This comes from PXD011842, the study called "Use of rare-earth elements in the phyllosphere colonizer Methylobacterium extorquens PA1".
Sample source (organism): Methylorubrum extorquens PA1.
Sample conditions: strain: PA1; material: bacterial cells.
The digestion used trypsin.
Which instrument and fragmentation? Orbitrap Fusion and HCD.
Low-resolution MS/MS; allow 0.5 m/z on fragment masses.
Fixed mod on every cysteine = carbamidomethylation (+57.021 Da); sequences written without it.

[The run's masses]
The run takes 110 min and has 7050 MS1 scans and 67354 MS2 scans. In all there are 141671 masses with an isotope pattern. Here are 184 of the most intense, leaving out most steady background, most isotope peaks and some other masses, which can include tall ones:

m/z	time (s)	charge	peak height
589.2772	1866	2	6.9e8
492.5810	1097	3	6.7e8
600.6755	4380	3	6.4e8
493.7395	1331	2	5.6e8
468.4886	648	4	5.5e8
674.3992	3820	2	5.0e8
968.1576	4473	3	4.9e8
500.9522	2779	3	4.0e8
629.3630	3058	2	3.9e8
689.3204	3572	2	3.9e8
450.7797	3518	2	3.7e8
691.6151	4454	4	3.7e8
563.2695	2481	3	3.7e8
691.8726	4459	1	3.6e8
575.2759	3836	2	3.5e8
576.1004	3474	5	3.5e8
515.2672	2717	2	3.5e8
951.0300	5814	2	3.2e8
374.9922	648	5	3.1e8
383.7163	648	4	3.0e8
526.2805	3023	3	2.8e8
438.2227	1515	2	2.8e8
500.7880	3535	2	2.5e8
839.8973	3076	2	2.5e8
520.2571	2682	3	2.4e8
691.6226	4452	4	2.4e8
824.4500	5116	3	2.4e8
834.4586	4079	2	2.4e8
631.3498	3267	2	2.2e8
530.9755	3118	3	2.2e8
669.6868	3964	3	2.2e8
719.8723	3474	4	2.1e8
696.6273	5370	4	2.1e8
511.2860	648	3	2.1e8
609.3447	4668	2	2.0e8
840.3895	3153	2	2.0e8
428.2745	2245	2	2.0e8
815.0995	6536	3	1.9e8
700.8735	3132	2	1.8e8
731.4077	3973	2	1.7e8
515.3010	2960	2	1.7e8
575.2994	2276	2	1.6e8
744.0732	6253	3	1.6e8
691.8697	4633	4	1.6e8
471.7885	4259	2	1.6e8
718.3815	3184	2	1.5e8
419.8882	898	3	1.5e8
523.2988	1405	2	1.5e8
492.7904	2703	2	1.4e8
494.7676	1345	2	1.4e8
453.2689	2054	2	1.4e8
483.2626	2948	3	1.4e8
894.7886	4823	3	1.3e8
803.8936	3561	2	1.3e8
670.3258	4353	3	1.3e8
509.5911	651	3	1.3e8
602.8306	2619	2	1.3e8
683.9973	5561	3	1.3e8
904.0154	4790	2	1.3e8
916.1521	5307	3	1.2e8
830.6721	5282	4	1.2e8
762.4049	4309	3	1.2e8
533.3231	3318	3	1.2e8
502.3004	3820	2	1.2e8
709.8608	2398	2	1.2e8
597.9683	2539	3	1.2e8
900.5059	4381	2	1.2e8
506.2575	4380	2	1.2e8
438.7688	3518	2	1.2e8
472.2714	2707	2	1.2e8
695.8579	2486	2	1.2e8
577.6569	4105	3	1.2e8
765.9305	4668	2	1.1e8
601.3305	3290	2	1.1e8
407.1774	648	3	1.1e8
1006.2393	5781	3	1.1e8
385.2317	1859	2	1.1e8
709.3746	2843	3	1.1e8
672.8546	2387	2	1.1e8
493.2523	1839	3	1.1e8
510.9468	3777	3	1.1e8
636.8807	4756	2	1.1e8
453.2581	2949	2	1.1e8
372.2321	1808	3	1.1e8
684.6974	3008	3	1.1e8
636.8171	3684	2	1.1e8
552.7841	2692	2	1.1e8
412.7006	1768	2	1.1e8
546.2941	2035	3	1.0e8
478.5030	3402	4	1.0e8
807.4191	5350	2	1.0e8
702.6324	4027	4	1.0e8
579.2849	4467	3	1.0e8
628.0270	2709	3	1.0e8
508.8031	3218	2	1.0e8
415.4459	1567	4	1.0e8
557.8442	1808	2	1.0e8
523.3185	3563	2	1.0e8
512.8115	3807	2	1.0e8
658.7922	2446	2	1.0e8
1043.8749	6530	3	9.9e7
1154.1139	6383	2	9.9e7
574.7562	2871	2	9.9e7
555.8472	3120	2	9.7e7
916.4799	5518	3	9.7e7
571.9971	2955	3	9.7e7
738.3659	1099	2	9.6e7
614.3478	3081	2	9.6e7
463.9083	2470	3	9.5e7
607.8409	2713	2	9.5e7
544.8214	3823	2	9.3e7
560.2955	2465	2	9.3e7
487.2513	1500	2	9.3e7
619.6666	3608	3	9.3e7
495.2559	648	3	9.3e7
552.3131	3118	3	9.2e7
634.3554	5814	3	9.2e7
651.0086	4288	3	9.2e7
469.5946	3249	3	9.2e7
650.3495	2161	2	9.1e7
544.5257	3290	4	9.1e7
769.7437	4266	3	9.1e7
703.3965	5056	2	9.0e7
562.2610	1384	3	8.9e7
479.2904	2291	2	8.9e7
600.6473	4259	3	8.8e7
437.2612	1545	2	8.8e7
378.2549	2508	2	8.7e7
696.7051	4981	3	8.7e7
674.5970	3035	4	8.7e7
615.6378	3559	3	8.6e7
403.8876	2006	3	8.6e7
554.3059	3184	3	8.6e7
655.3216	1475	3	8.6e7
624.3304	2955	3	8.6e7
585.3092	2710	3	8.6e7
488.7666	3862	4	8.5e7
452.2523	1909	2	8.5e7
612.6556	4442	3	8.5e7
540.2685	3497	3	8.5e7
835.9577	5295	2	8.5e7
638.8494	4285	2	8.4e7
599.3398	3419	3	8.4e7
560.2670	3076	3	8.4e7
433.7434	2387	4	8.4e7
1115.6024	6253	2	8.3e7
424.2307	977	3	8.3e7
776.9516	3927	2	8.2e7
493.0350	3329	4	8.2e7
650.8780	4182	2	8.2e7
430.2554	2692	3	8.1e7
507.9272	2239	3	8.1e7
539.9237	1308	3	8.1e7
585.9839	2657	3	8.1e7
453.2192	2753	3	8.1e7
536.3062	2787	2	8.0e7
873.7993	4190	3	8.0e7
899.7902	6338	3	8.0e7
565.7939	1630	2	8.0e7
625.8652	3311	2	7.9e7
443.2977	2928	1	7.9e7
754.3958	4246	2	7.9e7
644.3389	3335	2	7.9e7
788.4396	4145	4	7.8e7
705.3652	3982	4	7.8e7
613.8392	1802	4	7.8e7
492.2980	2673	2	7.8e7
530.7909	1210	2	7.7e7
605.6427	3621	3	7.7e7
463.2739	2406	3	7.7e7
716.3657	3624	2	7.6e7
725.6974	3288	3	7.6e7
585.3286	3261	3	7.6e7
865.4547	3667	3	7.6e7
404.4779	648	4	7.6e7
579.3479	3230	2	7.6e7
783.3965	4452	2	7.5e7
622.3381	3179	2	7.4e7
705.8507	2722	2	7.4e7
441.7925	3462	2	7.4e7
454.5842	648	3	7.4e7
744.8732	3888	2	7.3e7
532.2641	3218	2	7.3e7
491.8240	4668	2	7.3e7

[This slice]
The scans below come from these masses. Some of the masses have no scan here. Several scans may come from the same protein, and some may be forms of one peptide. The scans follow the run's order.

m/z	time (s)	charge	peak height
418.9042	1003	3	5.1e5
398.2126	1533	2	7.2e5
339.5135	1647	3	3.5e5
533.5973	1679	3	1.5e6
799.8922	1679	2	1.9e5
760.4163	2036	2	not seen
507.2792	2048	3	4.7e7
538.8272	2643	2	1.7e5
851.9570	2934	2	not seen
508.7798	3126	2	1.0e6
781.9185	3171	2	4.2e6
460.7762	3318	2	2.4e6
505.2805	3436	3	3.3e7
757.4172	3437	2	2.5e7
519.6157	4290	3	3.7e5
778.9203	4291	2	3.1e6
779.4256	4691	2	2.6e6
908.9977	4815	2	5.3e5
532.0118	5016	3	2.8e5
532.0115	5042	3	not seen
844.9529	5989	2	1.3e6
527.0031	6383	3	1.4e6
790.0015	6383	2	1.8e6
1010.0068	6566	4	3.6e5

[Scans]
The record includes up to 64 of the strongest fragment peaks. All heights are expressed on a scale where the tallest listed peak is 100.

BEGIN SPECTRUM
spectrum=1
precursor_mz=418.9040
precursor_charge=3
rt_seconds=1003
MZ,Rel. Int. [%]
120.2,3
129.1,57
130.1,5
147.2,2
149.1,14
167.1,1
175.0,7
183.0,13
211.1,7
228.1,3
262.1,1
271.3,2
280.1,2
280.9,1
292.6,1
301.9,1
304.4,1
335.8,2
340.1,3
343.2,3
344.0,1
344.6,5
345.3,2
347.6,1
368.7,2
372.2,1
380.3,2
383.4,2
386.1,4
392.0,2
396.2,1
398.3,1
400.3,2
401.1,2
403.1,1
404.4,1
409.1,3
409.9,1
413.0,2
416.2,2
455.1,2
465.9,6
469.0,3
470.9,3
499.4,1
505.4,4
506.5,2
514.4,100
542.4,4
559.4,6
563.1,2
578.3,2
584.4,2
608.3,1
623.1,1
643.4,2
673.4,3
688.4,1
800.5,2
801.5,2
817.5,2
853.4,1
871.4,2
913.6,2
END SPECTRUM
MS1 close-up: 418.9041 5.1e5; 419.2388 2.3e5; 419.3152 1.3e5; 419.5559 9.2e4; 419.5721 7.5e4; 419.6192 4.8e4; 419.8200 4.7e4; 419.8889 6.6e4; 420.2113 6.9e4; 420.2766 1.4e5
Fragment matches:
m/z 175.0: y1
m/z 211.1: b2-NH3
m/z 228.1: b2
m/z 280.1: y4++
m/z 344.6: y5++
m/z 409.1: y6++
m/z 465.9: y7++
m/z 514.4: y8++
m/z 559.4: y4
m/z 578.3: y9++
m/z 817.5: y6
Rank 1: VKPLEEPMRR (prob. 99%)

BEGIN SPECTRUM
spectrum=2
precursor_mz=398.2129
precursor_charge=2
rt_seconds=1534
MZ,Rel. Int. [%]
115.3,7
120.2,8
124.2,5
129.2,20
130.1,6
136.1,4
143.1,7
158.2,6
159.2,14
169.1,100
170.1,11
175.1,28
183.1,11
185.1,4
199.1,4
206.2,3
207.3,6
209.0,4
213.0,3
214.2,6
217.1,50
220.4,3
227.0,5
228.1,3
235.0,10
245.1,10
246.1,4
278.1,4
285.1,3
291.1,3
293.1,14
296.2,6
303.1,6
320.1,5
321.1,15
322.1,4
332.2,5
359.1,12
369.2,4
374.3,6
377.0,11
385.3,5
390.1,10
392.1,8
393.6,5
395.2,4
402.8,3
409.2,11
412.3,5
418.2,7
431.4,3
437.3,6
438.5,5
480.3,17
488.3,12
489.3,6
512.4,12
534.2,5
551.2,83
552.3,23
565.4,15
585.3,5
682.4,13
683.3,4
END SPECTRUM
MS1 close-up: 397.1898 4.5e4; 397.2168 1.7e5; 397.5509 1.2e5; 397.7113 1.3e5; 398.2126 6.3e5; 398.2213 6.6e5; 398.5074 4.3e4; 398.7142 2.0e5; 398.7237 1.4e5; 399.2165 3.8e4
Fragment matches:
m/z 136.1: immonium Y
m/z 175.1: y1
m/z 217.1: a2
m/z 227.0: b2-H2O
m/z 245.1: b2
m/z 320.1: y2-H2O
m/z 321.1: y2-NH3
m/z 369.2: b4-H2O
m/z 392.1: y3-NH3
m/z 409.2: y3
m/z 480.3: y4
m/z 534.2: y5-NH3
m/z 551.2: y5
m/z 552.3: y5 isotope
m/z 682.4: y6
m/z 683.3: y6 isotope
Rank 1: LMAAAYR (prob. 98%)

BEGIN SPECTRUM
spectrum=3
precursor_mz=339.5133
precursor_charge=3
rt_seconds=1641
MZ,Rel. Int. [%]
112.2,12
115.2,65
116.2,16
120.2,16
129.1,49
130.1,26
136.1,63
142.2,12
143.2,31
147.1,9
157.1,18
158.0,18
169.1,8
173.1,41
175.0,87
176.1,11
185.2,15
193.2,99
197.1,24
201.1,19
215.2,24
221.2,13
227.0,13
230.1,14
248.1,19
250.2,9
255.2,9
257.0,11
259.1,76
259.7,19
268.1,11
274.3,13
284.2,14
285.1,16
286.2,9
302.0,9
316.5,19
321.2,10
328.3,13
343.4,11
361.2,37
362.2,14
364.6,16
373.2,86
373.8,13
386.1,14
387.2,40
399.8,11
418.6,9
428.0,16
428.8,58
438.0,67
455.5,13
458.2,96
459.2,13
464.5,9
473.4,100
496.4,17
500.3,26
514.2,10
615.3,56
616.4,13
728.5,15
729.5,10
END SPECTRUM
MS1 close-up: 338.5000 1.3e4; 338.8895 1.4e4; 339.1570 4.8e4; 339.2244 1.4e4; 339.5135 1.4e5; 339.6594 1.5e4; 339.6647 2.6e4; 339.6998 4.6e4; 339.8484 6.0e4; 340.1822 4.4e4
Fragment matches:
m/z 115.2: a2
m/z 143.2: b2
m/z 157.1: y1-H2O
m/z 175.0: y1
m/z 193.2: b4++
m/z 361.2: y2
m/z 373.2: y5++
m/z 438.0: y6++
m/z 473.4: y7++
m/z 500.3: b5 or y3-NH3
Rank 1: AAELDRWR (prob. 99%)

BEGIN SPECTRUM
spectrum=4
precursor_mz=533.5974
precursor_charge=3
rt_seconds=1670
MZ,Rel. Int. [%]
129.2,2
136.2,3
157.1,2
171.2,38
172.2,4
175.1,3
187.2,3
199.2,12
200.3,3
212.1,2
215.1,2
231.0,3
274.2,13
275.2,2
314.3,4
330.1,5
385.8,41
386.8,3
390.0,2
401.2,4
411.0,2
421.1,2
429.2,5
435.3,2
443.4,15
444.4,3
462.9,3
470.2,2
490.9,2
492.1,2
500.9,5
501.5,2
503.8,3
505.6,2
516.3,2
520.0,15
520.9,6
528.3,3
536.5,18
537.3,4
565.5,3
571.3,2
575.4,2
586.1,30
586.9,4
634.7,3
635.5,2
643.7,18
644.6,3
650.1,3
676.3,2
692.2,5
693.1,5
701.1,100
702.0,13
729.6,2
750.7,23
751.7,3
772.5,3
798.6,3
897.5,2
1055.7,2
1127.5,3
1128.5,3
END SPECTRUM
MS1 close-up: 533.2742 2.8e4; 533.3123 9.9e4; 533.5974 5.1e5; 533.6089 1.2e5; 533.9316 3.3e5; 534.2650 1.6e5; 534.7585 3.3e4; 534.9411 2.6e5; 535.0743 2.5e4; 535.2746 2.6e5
Fragment matches:
m/z 157.1: y1-H2O
m/z 171.2: a2
m/z 175.1: y1
m/z 199.2: b2
m/z 274.2: y2
m/z 314.3: b3
m/z 385.8: y7++
m/z 429.2: b4
m/z 443.4: y8++
m/z 528.3: b5
m/z 536.5: y10++
m/z 586.1: y11++
m/z 643.7: y12++
m/z 701.1: y13++
m/z 750.7: y14++
Rank 1: VVDDVADDGGPREVR (prob. 99%)

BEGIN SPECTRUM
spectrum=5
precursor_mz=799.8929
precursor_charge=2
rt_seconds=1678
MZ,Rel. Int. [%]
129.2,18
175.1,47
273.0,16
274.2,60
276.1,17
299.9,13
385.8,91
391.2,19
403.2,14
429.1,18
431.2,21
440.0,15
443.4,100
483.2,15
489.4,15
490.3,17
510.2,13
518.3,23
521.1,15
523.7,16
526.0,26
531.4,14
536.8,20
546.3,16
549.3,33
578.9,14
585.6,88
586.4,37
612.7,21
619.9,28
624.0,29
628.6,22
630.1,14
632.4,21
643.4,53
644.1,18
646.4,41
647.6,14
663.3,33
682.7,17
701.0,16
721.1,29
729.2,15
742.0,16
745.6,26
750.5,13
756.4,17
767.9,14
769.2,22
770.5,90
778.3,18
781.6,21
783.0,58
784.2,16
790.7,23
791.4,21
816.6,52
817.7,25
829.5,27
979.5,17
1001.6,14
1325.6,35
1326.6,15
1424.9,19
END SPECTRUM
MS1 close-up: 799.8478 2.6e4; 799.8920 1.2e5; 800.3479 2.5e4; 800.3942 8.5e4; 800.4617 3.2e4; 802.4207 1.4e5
The same neutral mass as scan 4, at another charge and at about the same time. Recurring here: that scan's b4, y1, y2, y7++, y8++, y12++, y13++ and y14++.
Fragment matches:
m/z 175.1: y1
m/z 274.2: y2
m/z 385.8: y7++
m/z 403.2: y3
m/z 429.1: b4
m/z 443.4: y8++
m/z 510.2: b5-H2O
m/z 643.4: y12++
m/z 663.3: b13++
m/z 701.0: y13++
m/z 750.5: y14++
m/z 770.5: y7
m/z 829.5: b8
m/z 1325.6: b13
m/z 1326.6: b13 isotope
Rank 1: VVDDVADDGGPREVR (prob. 99%)

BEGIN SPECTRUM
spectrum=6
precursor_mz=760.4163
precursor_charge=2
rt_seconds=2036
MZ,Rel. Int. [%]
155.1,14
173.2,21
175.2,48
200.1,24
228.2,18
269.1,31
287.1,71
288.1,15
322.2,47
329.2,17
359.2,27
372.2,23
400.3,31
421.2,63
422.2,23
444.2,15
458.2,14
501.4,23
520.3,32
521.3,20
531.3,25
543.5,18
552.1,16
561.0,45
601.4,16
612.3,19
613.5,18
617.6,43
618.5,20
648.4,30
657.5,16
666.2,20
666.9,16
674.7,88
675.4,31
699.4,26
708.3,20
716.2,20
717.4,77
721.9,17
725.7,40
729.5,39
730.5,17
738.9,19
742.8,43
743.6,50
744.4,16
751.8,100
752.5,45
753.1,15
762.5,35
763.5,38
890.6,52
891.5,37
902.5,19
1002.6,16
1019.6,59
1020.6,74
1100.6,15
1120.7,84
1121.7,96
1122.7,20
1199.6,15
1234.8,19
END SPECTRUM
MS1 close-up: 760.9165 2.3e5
Fragment matches:
m/z 155.1: b2-H2O
m/z 173.2: b2
m/z 175.2: y1
m/z 269.1: b3-H2O
m/z 287.1: b3
m/z 322.2: y2
m/z 372.2: a4
m/z 400.3: b4
m/z 421.2: y3
m/z 422.2: y3 isotope
m/z 501.4: b5
m/z 520.3: y4
m/z 561.0: y9++
m/z 612.3: b6-H2O
m/z 617.6: y10++
m/z 648.4: y5
m/z 674.7: y11++
m/z 762.5: y6
m/z 890.6: y7
m/z 891.5: y7 isotope
m/z 1019.6: y8
m/z 1120.7: y9
Rank 1: ATNLTEQNKVVFR (prob. 99%)

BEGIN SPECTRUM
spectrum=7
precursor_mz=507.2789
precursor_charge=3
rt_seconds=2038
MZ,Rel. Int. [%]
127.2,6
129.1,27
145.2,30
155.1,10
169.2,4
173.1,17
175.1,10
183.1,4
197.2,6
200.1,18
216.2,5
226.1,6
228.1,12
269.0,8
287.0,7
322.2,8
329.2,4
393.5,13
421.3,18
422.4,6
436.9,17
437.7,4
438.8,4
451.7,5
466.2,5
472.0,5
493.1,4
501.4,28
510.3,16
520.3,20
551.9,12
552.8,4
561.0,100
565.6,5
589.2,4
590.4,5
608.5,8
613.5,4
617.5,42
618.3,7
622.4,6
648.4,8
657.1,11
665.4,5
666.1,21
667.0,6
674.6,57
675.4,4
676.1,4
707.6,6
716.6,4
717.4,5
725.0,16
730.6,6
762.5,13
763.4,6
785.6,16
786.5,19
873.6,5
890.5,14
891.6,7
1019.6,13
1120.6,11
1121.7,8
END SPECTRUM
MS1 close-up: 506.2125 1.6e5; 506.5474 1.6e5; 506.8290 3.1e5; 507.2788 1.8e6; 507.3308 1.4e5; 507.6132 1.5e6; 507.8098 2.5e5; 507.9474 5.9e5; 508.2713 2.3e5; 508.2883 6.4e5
The same neutral mass as scan 6, at another charge and at about the same time. The peaks in common include scan 6's y5, y6, y7, y8, y9, y9++, y10++ and y11++.
Fragment matches:
m/z 145.2: a2
m/z 155.1: b2-H2O
m/z 173.1: b2
m/z 175.1: y1
m/z 287.0: b3
m/z 322.2: y2
m/z 421.3: y3
m/z 422.4: y3 isotope
m/z 436.9: b8++
m/z 510.3: y8++
m/z 520.3: y4
m/z 551.9: y9-H2O++
m/z 561.0: y9++
m/z 617.5: y10++
m/z 648.4: y5
m/z 674.6: y11++
m/z 725.0: y12++
m/z 762.5: y6
m/z 763.4: y6 isotope
m/z 890.5: y7
m/z 891.6: y7 isotope
m/z 1019.6: y8
m/z 1120.6: y9
m/z 1121.7: y9 isotope
Rank 1: ATNLTEQNKVVFR (prob. 99%)

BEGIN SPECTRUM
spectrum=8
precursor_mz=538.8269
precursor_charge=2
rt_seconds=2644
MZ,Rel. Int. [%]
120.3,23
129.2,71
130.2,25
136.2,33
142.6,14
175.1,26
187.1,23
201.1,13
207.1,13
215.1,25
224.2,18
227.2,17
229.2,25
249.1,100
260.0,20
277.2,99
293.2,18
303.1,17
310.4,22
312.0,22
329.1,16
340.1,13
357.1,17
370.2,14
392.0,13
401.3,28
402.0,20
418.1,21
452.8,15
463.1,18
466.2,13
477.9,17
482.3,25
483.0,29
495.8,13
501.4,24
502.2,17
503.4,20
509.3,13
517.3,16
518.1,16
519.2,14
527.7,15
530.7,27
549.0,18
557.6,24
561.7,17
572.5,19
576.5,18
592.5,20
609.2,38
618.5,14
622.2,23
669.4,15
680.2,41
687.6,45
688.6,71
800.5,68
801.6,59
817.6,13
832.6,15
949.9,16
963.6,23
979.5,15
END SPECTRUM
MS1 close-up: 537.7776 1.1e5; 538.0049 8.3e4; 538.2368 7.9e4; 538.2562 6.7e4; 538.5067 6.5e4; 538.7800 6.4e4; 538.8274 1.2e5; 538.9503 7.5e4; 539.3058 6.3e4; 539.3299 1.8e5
Fragment matches:
m/z 136.2: immonium Y
m/z 175.1: y1
m/z 249.1: a2
m/z 277.2: b2
m/z 303.1: y2
m/z 482.3: y8++
m/z 501.4: y4
m/z 572.5: y5
m/z 669.4: y6-H2O
m/z 687.6: y6
m/z 800.5: y7
m/z 963.6: y8
Rank 1: LYLDAVVKR (prob. 99%)

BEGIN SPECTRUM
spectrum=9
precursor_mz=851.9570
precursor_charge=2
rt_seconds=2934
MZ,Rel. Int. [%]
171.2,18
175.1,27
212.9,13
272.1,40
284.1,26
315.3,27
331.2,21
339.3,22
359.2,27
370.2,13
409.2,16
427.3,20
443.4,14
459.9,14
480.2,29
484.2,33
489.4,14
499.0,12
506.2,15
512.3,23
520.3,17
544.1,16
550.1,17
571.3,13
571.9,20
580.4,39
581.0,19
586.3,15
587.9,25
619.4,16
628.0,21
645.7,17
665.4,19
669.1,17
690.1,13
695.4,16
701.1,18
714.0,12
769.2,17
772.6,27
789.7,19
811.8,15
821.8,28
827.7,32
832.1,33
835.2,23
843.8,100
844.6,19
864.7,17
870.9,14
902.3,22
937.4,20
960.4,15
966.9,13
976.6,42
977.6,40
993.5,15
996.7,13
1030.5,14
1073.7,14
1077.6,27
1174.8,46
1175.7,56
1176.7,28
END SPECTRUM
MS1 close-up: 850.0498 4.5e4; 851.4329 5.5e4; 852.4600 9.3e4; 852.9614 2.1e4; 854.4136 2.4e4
Fragment matches:
m/z 171.2: b2
m/z 175.1: y1
m/z 272.1: y2
m/z 284.1: b3
m/z 409.2: y3
m/z 480.2: y4
m/z 587.9: y11++
m/z 843.8: p-NH3++
m/z 976.6: y9
m/z 1077.6: y10
m/z 1174.8: y11
Rank 1: IGLMNPTPQSALAHPR (prob. 99%)

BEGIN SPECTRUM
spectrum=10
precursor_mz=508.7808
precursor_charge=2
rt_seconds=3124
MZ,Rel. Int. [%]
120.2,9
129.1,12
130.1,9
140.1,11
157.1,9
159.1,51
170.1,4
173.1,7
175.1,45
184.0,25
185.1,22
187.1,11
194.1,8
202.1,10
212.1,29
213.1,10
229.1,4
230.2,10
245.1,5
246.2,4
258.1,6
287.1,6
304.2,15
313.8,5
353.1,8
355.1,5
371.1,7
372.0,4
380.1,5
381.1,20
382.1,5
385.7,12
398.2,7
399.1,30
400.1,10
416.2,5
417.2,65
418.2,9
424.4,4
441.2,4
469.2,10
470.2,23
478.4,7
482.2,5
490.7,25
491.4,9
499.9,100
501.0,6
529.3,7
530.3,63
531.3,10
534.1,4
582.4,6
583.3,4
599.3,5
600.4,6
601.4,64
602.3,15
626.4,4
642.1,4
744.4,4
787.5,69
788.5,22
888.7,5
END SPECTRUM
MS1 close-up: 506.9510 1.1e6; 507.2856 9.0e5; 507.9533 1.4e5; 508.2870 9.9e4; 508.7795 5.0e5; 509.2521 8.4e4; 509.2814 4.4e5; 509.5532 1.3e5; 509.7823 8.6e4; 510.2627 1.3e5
Fragment matches:
m/z 157.1: y1-H2O
m/z 159.1: immonium W
m/z 175.1: y1
m/z 202.1: a2
m/z 212.1: b2-H2O
m/z 230.2: b2
m/z 287.1: y2-NH3
m/z 304.2: y2
m/z 398.2: b3-H2O
m/z 399.1: b3-NH3
m/z 400.1: b3-NH3 isotope
m/z 416.2: b3
m/z 417.2: y3
m/z 418.2: y3 isotope
m/z 469.2: b4-H2O
m/z 470.2: b4-NH3
m/z 499.9: p-H2O++
m/z 530.3: y4
m/z 531.3: y4 isotope
m/z 582.4: b5-H2O
m/z 600.4: b5
m/z 601.4: y5
m/z 602.3: y5 isotope
m/z 787.5: y6
m/z 788.5: y6 isotope
Rank 1: QTWAIIER (prob. 99%)

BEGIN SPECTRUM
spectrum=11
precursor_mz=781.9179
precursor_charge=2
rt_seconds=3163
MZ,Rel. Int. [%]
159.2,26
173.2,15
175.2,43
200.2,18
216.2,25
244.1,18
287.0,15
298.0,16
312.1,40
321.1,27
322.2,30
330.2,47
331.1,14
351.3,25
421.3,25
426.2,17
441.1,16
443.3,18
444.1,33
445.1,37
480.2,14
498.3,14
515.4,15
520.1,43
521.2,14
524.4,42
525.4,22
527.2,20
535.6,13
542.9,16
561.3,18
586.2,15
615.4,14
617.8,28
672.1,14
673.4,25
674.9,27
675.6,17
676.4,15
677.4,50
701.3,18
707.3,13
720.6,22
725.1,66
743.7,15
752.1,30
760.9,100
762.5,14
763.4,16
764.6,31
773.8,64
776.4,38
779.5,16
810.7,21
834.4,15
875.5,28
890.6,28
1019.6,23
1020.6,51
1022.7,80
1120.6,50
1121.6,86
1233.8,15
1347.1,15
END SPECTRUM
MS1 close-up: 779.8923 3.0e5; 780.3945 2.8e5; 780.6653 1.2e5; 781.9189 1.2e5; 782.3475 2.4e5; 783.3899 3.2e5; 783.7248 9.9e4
Relative to scan 6, this peptide measures about 43.00 Da heavier. Recurring here: that scan's y1, y2, y3, y6, y7, y8 and y9. Shifted by that mass: that scan's b2 to 216.2, b3 to 330.2, b4 to 443.3.
Fragment matches:
m/z 175.2: y1
m/z 216.2: b2
m/z 312.1: b3-H2O
m/z 322.2: y2
m/z 330.2: b3
m/z 421.3: y3
m/z 426.2: b4-NH3
m/z 443.3: b4
m/z 527.2: b5-NH3
m/z 673.4: b6
m/z 725.1: y12++
m/z 762.5: y6
m/z 773.8: p-NH3++
m/z 890.6: y7
m/z 1019.6: y8
m/z 1120.6: y9
m/z 1233.8: y10
Rank 1: (+43.01)-ATNLTEQNKVVFR (prob. 85%)

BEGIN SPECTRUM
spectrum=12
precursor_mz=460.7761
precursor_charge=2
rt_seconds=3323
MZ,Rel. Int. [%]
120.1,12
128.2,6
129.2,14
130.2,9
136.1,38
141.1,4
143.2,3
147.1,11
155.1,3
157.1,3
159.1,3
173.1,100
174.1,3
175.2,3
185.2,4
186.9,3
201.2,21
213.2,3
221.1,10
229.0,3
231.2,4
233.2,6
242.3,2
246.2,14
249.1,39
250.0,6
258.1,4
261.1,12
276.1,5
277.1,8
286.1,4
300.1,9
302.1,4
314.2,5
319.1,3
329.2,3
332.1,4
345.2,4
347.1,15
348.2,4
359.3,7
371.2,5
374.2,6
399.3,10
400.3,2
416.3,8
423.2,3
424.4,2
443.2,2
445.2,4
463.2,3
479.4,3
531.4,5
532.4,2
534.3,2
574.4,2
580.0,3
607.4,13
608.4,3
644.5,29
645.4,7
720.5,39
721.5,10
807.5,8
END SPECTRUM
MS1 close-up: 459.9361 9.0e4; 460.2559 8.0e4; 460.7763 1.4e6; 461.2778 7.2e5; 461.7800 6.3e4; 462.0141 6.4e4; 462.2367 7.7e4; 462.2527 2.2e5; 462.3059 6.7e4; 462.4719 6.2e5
Against scan 8, the neutral mass is about 156.10 Da lighter. Shared peaks include that scan's b2. Shifted by that mass: scan 8's y2 to 147.1 (y1 here), y4 to 345.2 (y3 here), y5 to 416.3 (y4 here), y7 to 644.5 (y6 here), y8 to 807.5 (y7 here).
Fragment matches:
m/z 129.2: y1-H2O
m/z 136.1: immonium Y
m/z 147.1: y1
m/z 246.2: y2
m/z 249.1: a2
m/z 277.1: b2
m/z 345.2: y3
m/z 399.3: y4-NH3
m/z 400.3: y4-NH3 isotope
m/z 416.3: y4
m/z 644.5: y6
m/z 645.4: y6 isotope
m/z 807.5: y7
Rank 1: LYLDAVVK (prob. 99%)

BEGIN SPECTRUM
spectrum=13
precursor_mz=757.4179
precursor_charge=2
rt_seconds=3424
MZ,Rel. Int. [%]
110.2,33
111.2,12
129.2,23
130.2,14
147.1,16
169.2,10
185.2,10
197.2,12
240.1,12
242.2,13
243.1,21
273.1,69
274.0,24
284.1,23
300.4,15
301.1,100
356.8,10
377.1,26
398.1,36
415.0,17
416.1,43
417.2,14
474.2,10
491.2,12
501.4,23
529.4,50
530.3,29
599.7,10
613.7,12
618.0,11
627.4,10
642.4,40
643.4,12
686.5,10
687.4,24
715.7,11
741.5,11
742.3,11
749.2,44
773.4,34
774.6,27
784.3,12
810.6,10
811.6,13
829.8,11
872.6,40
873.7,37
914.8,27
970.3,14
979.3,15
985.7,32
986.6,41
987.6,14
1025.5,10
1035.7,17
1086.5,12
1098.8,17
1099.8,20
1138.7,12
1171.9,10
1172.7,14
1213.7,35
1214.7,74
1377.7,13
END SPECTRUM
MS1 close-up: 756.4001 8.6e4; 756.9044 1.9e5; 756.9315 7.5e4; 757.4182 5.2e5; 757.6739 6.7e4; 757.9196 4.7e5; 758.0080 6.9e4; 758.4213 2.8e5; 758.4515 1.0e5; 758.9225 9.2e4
Fragment matches:
m/z 129.2: y1-H2O
m/z 147.1: y1
m/z 273.1: a2
m/z 301.1: b2
m/z 377.1: y3
m/z 398.1: b3-H2O
m/z 415.0: b7++
m/z 416.1: b3
m/z 417.2: b3 isotope
m/z 501.4: a4
m/z 529.4: b4
m/z 642.4: b5
m/z 643.4: b5 isotope
m/z 686.5: y6
m/z 741.5: b6
m/z 773.4: y7
m/z 810.6: b7-H2O
m/z 872.6: y8
m/z 985.7: y9
m/z 1098.8: y10
m/z 1213.7: y11
Rank 1: HYDIIVSPVITEK (prob. 99%)

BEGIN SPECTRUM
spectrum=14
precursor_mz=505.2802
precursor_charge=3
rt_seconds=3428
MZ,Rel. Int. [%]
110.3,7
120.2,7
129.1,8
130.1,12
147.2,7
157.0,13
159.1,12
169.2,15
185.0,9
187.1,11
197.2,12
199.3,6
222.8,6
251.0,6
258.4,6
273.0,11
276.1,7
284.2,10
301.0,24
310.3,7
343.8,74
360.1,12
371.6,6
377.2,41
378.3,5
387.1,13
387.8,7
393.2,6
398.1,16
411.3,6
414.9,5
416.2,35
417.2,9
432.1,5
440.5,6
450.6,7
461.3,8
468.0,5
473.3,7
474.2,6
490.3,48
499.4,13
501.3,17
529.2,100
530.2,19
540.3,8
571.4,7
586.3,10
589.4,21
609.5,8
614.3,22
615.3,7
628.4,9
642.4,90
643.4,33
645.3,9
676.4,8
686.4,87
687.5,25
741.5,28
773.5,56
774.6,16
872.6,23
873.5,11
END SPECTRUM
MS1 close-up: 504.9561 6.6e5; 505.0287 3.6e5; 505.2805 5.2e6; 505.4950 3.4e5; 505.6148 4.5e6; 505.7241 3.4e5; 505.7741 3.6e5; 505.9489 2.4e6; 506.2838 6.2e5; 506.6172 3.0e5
Same neutral mass as scan 13, at another charge and at about the same time. Recurring here: that scan's b5, b6, b7++, y1, y3, y6, y7 and y8.
Fragment matches:
m/z 129.1: y1-H2O
m/z 130.1: y1-NH3
m/z 147.2: y1
m/z 276.1: y2
m/z 343.8: y6++
m/z 377.2: y3
m/z 387.1: y7++
m/z 398.1: b3-H2O
m/z 414.9: b7++
m/z 416.2: b3
m/z 417.2: b3 isotope
m/z 473.3: y4-NH3
m/z 490.3: y4
m/z 499.4: p-H2O+++
m/z 529.2: b4
m/z 530.2: b4 isotope
m/z 571.4: y5-H2O
m/z 589.4: y5
m/z 642.4: b5
m/z 643.4: b5 isotope
m/z 686.4: y6
m/z 687.5: y6 isotope
m/z 741.5: b6
m/z 773.5: y7
m/z 774.6: y7 isotope
m/z 872.6: y8
m/z 873.5: y8 isotope
Rank 1: HYDIIVSPVITEK (prob. 99%)

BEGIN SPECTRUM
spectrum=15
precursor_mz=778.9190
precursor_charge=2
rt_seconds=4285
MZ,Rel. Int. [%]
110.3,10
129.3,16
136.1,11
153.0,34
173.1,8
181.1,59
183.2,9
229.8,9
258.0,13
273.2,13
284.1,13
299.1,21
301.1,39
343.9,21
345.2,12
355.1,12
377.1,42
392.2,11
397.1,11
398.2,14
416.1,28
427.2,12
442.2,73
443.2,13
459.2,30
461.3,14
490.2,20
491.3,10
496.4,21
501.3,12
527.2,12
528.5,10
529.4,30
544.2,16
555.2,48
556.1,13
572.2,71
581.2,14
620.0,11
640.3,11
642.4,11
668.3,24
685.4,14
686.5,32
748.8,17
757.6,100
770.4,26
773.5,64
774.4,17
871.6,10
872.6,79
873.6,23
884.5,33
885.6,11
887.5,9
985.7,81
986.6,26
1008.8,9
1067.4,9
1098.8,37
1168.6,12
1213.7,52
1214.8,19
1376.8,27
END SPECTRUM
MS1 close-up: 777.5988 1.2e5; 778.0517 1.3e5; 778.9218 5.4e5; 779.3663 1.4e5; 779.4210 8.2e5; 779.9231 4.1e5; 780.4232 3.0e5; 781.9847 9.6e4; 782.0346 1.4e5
Compared with scan 13, the neutral mass is about 43.00 Da heavier. Recurring here: scan 13's y3, y6, y7, y8, y9, y10 and y11. Moved by the same mass: scan 13's b3 to 459.2, b4 to 572.2, b5 to 685.4.
Fragment matches:
m/z 136.1: immonium Y
m/z 153.0: a1
m/z 181.1: b1
m/z 343.9: y6++
m/z 377.1: y3
m/z 459.2: b3
m/z 490.2: y4
m/z 544.2: a4
m/z 572.2: b4
m/z 685.4: b5
m/z 686.5: y6
m/z 773.5: y7
m/z 774.4: y7 isotope
m/z 871.6: b7
m/z 872.6: y8
m/z 873.6: y8 isotope
m/z 985.7: y9
m/z 986.6: y9 isotope
m/z 1098.8: y10
m/z 1213.7: y11
m/z 1214.8: y11 isotope
m/z 1376.8: y12
Rank 1: (+43.01)-HYDIIVSPVITEK (prob. 90%)

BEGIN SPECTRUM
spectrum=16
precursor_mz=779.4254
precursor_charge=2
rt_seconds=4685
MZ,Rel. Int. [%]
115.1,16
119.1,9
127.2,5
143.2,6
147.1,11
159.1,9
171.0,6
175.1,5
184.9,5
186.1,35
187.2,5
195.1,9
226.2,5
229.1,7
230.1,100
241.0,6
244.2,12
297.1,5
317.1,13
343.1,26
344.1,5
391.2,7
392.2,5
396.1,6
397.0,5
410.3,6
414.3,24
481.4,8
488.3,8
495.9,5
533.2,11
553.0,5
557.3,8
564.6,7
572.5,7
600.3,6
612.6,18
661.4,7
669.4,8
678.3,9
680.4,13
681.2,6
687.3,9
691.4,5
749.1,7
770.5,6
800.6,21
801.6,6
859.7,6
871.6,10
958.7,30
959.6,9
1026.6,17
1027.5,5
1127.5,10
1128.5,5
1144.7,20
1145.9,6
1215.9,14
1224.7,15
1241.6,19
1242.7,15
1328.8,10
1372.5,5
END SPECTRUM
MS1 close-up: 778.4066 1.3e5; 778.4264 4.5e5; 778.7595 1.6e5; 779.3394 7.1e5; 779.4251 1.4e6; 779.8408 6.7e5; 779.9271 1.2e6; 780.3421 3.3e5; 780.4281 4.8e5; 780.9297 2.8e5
Fragment matches:
m/z 147.1: y1
m/z 159.1: immonium W
m/z 226.2: y2-H2O
m/z 230.1: b2
m/z 244.2: y2
m/z 343.1: b3
m/z 391.2: y3
m/z 396.1: b4-H2O
m/z 414.3: b4
m/z 557.3: y5-H2O
m/z 572.5: a5
m/z 600.3: b5
m/z 669.4: b6-H2O
m/z 687.3: b6
m/z 770.5: p-H2O++
m/z 800.6: y7
m/z 801.6: y7 isotope
m/z 871.6: y8
m/z 958.7: y9
m/z 959.6: y9 isotope
m/z 1026.6: a10
m/z 1127.5: y10-NH3
m/z 1128.5: y10-NH3 isotope
m/z 1144.7: y10
m/z 1145.9: y10 isotope
m/z 1215.9: y11
m/z 1328.8: y12
Rank 1: TQIAWSAPQALFPK (prob. 99%)

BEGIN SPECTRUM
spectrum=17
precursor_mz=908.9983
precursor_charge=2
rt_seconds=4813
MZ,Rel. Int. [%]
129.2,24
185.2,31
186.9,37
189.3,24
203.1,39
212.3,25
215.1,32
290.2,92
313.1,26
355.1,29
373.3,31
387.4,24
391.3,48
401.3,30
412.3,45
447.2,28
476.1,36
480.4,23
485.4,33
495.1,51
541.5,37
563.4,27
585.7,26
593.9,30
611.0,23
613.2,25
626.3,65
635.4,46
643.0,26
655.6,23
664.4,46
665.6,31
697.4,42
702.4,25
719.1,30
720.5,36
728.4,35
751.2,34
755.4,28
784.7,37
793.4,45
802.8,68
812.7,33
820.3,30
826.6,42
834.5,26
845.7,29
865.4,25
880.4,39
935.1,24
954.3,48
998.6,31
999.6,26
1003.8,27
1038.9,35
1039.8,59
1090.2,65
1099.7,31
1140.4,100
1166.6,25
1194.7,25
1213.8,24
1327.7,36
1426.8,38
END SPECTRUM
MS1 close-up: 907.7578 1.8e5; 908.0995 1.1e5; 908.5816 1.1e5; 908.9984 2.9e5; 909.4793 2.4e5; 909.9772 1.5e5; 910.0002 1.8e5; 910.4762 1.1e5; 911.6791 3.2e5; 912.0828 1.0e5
Fragment matches:
m/z 189.3: y2
m/z 290.2: y3
m/z 313.1: b3
m/z 391.3: y4
m/z 412.3: b4
m/z 485.4: a5
m/z 626.3: b6
m/z 664.4: b13++
m/z 697.4: b7
m/z 826.6: b8
m/z 865.4: b9-H2O
m/z 998.6: b10
m/z 1099.7: b11
m/z 1194.7: b12-H2O
m/z 1327.7: b13
m/z 1426.8: b14
Rank 1: KAIVTLAEGDTIDVTTGL (prob. 99%)

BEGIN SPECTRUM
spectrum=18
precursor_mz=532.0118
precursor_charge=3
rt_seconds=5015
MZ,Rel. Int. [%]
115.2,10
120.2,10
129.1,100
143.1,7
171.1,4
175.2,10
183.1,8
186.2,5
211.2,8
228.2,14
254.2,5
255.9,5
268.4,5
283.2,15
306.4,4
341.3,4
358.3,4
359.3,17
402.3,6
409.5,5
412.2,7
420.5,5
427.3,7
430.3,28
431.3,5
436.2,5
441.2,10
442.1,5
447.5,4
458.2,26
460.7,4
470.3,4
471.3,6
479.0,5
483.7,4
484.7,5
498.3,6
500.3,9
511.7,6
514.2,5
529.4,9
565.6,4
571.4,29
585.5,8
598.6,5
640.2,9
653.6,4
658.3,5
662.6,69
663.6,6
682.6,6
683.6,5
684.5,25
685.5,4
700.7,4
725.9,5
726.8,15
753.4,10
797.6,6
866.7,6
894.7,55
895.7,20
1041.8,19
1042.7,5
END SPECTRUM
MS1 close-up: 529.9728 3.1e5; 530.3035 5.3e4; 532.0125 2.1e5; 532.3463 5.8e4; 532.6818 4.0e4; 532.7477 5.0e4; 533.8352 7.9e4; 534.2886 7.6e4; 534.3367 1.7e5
Fragment matches:
m/z 115.2: a1
m/z 120.2: immonium F
m/z 143.1: b1
m/z 175.2: y1
m/z 254.2: b2-NH3
m/z 359.3: y3
m/z 458.2: y4
m/z 571.4: y5
m/z 585.5: y10++
m/z 662.6: y12++
m/z 684.5: y6
m/z 685.5: y6 isotope
m/z 726.8: y13++
m/z 894.7: y8
m/z 895.7: y8 isotope
m/z 1041.8: y9
m/z 1042.7: y9 isotope
Rank 1: (+43.01)-VKPGKFPLLLVALR (prob. 85%)

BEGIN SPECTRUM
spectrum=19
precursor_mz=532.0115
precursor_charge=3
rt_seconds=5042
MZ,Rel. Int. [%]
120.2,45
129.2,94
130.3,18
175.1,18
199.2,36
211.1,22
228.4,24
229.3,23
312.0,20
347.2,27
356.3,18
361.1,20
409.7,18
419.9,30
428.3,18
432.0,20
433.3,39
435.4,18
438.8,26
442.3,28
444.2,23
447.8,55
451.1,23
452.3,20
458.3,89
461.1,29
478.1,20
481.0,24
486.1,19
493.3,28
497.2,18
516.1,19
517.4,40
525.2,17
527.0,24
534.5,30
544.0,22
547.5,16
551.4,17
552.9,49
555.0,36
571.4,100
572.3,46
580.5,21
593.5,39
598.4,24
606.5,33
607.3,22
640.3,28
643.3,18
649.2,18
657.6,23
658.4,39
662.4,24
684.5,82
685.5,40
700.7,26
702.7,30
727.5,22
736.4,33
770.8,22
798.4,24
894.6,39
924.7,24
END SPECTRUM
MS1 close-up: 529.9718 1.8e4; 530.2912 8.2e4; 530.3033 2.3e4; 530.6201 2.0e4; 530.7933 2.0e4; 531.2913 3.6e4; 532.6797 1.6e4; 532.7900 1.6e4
Same precursor as scan 18 and at about the same time. Shared peaks include scan 18's y1, y4, y5, y6, y8 and y12++.
Fragment matches:
m/z 120.2: immonium F
m/z 175.1: y1
m/z 442.3: y12+++
m/z 447.8: y8++
m/z 458.3: y4
m/z 571.4: y5
m/z 572.3: y5 isotope
m/z 662.4: y12++
m/z 684.5: y6
m/z 685.5: y6 isotope
m/z 894.6: y8
Rank 1: (+43.01)-VKPGKFPLLLVALR (prob. 50%); VKPGK(+43.01)FPLLLVALR (prob. 25%)

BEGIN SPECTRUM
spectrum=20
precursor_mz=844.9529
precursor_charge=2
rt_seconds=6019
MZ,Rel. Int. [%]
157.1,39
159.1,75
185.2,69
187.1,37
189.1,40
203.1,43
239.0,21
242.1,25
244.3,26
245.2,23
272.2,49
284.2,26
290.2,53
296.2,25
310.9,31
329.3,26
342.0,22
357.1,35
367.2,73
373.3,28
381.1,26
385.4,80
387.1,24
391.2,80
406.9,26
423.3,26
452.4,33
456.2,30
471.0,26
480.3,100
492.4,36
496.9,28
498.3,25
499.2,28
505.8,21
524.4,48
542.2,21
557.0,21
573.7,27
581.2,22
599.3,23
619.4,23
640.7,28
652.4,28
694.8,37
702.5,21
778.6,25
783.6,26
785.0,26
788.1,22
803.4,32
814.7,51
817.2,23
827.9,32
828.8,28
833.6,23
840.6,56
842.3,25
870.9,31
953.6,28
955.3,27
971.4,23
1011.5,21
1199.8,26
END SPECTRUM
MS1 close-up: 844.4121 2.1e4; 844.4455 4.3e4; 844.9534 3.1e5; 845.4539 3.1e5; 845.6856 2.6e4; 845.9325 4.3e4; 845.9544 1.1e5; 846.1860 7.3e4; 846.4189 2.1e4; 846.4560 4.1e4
Against scan 17, the neutral mass is about 128.09 Da lighter. Recurring here: scan 17's y2, y3 and y4. Moved by the same mass: that scan's b3 to 185.2 (b2 here), b4 to 284.2 (b3 here), b6 to 498.3 (b5 here), b11 to 971.4 (b10 here), b13 to 1199.8 (b12 here).
Fragment matches:
m/z 157.1: a2
m/z 185.2: b2
m/z 189.1: y2
m/z 284.2: b3
m/z 290.2: y3
m/z 367.2: b4-H2O
m/z 373.3: y4-H2O
m/z 385.4: b4
m/z 391.2: y4
m/z 480.3: b5-H2O
m/z 498.3: b5
m/z 953.6: b10-H2O
m/z 971.4: b10
m/z 1199.8: b12
Rank 1: AIVTLAEGDTIDVTTGL (prob. 99%)

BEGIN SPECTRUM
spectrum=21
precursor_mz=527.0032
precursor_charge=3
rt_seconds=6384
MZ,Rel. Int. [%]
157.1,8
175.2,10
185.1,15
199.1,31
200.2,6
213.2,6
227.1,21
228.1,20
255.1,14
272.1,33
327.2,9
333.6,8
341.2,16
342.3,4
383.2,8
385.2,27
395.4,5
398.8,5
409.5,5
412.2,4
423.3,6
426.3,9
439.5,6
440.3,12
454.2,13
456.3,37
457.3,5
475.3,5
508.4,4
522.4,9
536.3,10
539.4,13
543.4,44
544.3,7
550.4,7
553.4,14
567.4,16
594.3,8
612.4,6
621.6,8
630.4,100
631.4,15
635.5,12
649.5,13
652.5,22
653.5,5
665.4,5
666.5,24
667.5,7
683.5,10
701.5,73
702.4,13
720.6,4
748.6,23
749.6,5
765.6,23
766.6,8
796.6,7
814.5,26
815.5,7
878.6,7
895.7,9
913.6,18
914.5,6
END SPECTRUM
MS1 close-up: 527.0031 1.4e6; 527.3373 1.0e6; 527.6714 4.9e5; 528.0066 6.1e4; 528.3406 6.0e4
Fragment matches:
m/z 157.1: y1-H2O
m/z 175.2: y1
m/z 199.1: a2
m/z 227.1: b2
m/z 255.1: y2-NH3
m/z 272.1: y2
m/z 385.2: y3
m/z 454.2: b4
m/z 456.3: y4
m/z 475.3: b9++
m/z 543.4: y5
m/z 544.3: y5 isotope
m/z 550.4: b5-NH3
m/z 553.4: b11-H2O++
m/z 567.4: b5
m/z 612.4: y6-H2O
m/z 630.4: y6
m/z 631.4: y6 isotope
m/z 649.5: b6-NH3
m/z 666.5: b6
m/z 667.5: b6 isotope
m/z 701.5: y7
m/z 702.4: y7 isotope
m/z 748.6: b7-NH3
m/z 749.6: b7-NH3 isotope
m/z 765.6: b7
m/z 766.6: b7 isotope
m/z 814.5: y8
m/z 815.5: y8 isotope
m/z 878.6: b8
m/z 913.6: y9
m/z 914.5: y9 isotope
Rank 1: LLLNLVVIASSAIPR (prob. 99%)

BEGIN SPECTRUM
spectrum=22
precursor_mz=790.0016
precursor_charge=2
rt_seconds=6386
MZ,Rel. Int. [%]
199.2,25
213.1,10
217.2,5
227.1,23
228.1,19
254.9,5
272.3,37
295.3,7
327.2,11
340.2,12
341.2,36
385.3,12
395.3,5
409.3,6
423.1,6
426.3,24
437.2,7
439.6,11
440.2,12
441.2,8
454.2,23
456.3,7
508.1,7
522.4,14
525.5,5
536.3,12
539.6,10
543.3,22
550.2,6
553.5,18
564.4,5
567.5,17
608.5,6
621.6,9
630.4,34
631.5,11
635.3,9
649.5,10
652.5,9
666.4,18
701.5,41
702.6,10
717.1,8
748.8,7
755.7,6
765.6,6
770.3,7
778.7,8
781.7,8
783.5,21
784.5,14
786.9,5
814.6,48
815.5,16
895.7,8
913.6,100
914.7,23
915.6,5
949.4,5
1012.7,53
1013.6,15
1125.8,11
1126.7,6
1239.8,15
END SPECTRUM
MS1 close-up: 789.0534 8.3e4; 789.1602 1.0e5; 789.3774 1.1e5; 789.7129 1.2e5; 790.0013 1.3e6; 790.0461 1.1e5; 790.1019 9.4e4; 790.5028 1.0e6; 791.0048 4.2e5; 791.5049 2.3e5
The same neutral mass as scan 21, in a different charge state and at about the same time. Shared peaks include scan 21's y2, y3, y4, y5, y6, y7, y8 and y9.
Fragment matches:
m/z 199.2: a2
m/z 227.1: b2
m/z 272.3: y2
m/z 340.2: b3
m/z 385.3: y3
m/z 426.3: a4
m/z 437.2: b4-NH3
m/z 454.2: b4
m/z 456.3: y4
m/z 525.5: y5-H2O
m/z 543.3: y5
m/z 567.5: b5
m/z 630.4: y6
m/z 631.5: y6 isotope
m/z 649.5: b6-NH3
m/z 666.4: b6
m/z 701.5: y7
m/z 702.6: y7 isotope
m/z 765.6: b7
m/z 814.6: y8
m/z 815.5: y8 isotope
m/z 895.7: y9-H2O
m/z 913.6: y9
m/z 914.7: y9 isotope
m/z 1012.7: y10
m/z 1013.6: y10 isotope
m/z 1125.8: y11
m/z 1126.7: y11 isotope
m/z 1239.8: y12
Rank 1: LLLNLVVIASSAIPR (prob. 99%)

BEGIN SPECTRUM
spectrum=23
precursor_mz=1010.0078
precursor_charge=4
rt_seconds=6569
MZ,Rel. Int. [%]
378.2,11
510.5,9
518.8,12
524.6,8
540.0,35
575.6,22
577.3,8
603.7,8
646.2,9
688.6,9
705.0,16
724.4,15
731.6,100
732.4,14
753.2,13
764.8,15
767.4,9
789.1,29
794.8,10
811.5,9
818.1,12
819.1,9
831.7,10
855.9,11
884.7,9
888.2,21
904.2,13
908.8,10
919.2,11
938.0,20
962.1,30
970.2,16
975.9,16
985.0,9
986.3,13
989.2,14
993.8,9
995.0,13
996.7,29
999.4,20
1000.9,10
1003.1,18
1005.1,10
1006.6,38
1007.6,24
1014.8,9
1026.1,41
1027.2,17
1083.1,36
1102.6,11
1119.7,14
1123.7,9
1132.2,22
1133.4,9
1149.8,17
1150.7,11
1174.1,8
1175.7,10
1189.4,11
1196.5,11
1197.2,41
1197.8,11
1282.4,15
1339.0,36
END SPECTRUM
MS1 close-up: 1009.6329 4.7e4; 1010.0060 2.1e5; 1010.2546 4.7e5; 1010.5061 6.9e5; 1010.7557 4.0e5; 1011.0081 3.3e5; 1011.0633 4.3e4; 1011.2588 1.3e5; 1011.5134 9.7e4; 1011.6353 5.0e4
Fragment matches:
m/z 540.0: b10++
m/z 724.4: b6
m/z 731.6: y12++
m/z 789.1: y13++
m/z 811.5: b7
m/z 888.2: b17++
m/z 938.0: b18++
m/z 1006.6: y27+++
m/z 1026.1: y17++
m/z 1132.2: y19++
m/z 1149.8: b11
m/z 1150.7: b11 isotope
m/z 1196.5: y20++
m/z 1339.0: y23++
Rank 1: VCHDVISPIGAIVNGLEVLEDDDDPSMREFALELIR (prob. 90%)

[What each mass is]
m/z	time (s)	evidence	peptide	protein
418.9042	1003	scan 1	VKPLEEPMRR	hpnD
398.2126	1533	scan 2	LMAAAYR	hpnD
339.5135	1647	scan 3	AAELDRWR	hpnD
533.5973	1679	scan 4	VVDDVADDGGPREVR	hpnD
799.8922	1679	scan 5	VVDDVADDGGPREVR	hpnD
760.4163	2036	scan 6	ATNLTEQNKVVFR	rplW
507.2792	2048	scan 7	ATNLTEQNKVVFR	rplW
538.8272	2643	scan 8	LYLDAVVKR	hpnD
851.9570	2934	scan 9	IGLMNPTPQSALAHPR	hpnD
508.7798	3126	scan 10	QTWAIIER	hpnD
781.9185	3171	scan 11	(+43.01)-ATNLTEQNKVVFR	rplW
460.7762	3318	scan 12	LYLDAVVK	hpnD
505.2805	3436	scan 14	HYDIIVSPVITEK	rplW
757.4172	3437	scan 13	HYDIIVSPVITEK	rplW
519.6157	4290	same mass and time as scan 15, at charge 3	(+43.01)-HYDIIVSPVITEK	rplW
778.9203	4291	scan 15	(+43.01)-HYDIIVSPVITEK	rplW
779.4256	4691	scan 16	TQIAWSAPQALFPK	Histidine phosphotransferase ChpT C-terminal domain-containing protein (B7KUG6)
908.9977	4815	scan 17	KAIVTLAEGDTIDVTTGL	rplW
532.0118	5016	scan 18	(+43.01)-VKPGKFPLLLVALR	hpnD
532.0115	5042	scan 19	(+43.01)-VKPGKFPLLLVALR (uncertain)	hpnD, if the peptide is right
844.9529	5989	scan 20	AIVTLAEGDTIDVTTGL	rplW
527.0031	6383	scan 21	LLLNLVVIASSAIPR	Histidine phosphotransferase ChpT C-terminal domain-containing protein (B7KUG6)
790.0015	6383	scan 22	LLLNLVVIASSAIPR	Histidine phosphotransferase ChpT C-terminal domain-containing protein (B7KUG6)
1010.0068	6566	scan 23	VCHDVISPIGAIVNGLEVLEDDDDPSMREFALELIR	Histidine phosphotransferase ChpT C-terminal domain-containing protein (B7KUG6)

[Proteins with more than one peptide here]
- Scans 1, 2, 3, 4, 5, 8, 9, 10, 12 and 18: 9 peptides of Presqualene diphosphate synthase HpnD (hpnD, A0AAX3WMA9, Methylorubrum extorquens). These scans cover residues 49-71, 86-95, 191-206, 224-231, 242-257 and 266-279 of its 283 residues. Scan 19 may belong here too.
- Scans 6, 7, 11, 13, 14, 15, 17 and 20: 4 peptides of Large ribosomal subunit protein uL23 (rplW, A9W4Q3, Methylorubrum extorquens). These scans cover residues 7-32 and 81-98 of its 98 residues.
- Scans 16, 21, 22 and 23: 3 peptides of Histidine phosphotransferase ChpT C-terminal domain-containing protein (Mchl_1808, B7KUG6, Methylorubrum extorquens). These scans cover residues 22-57, 102-115 and 120-134 of its 246 residues.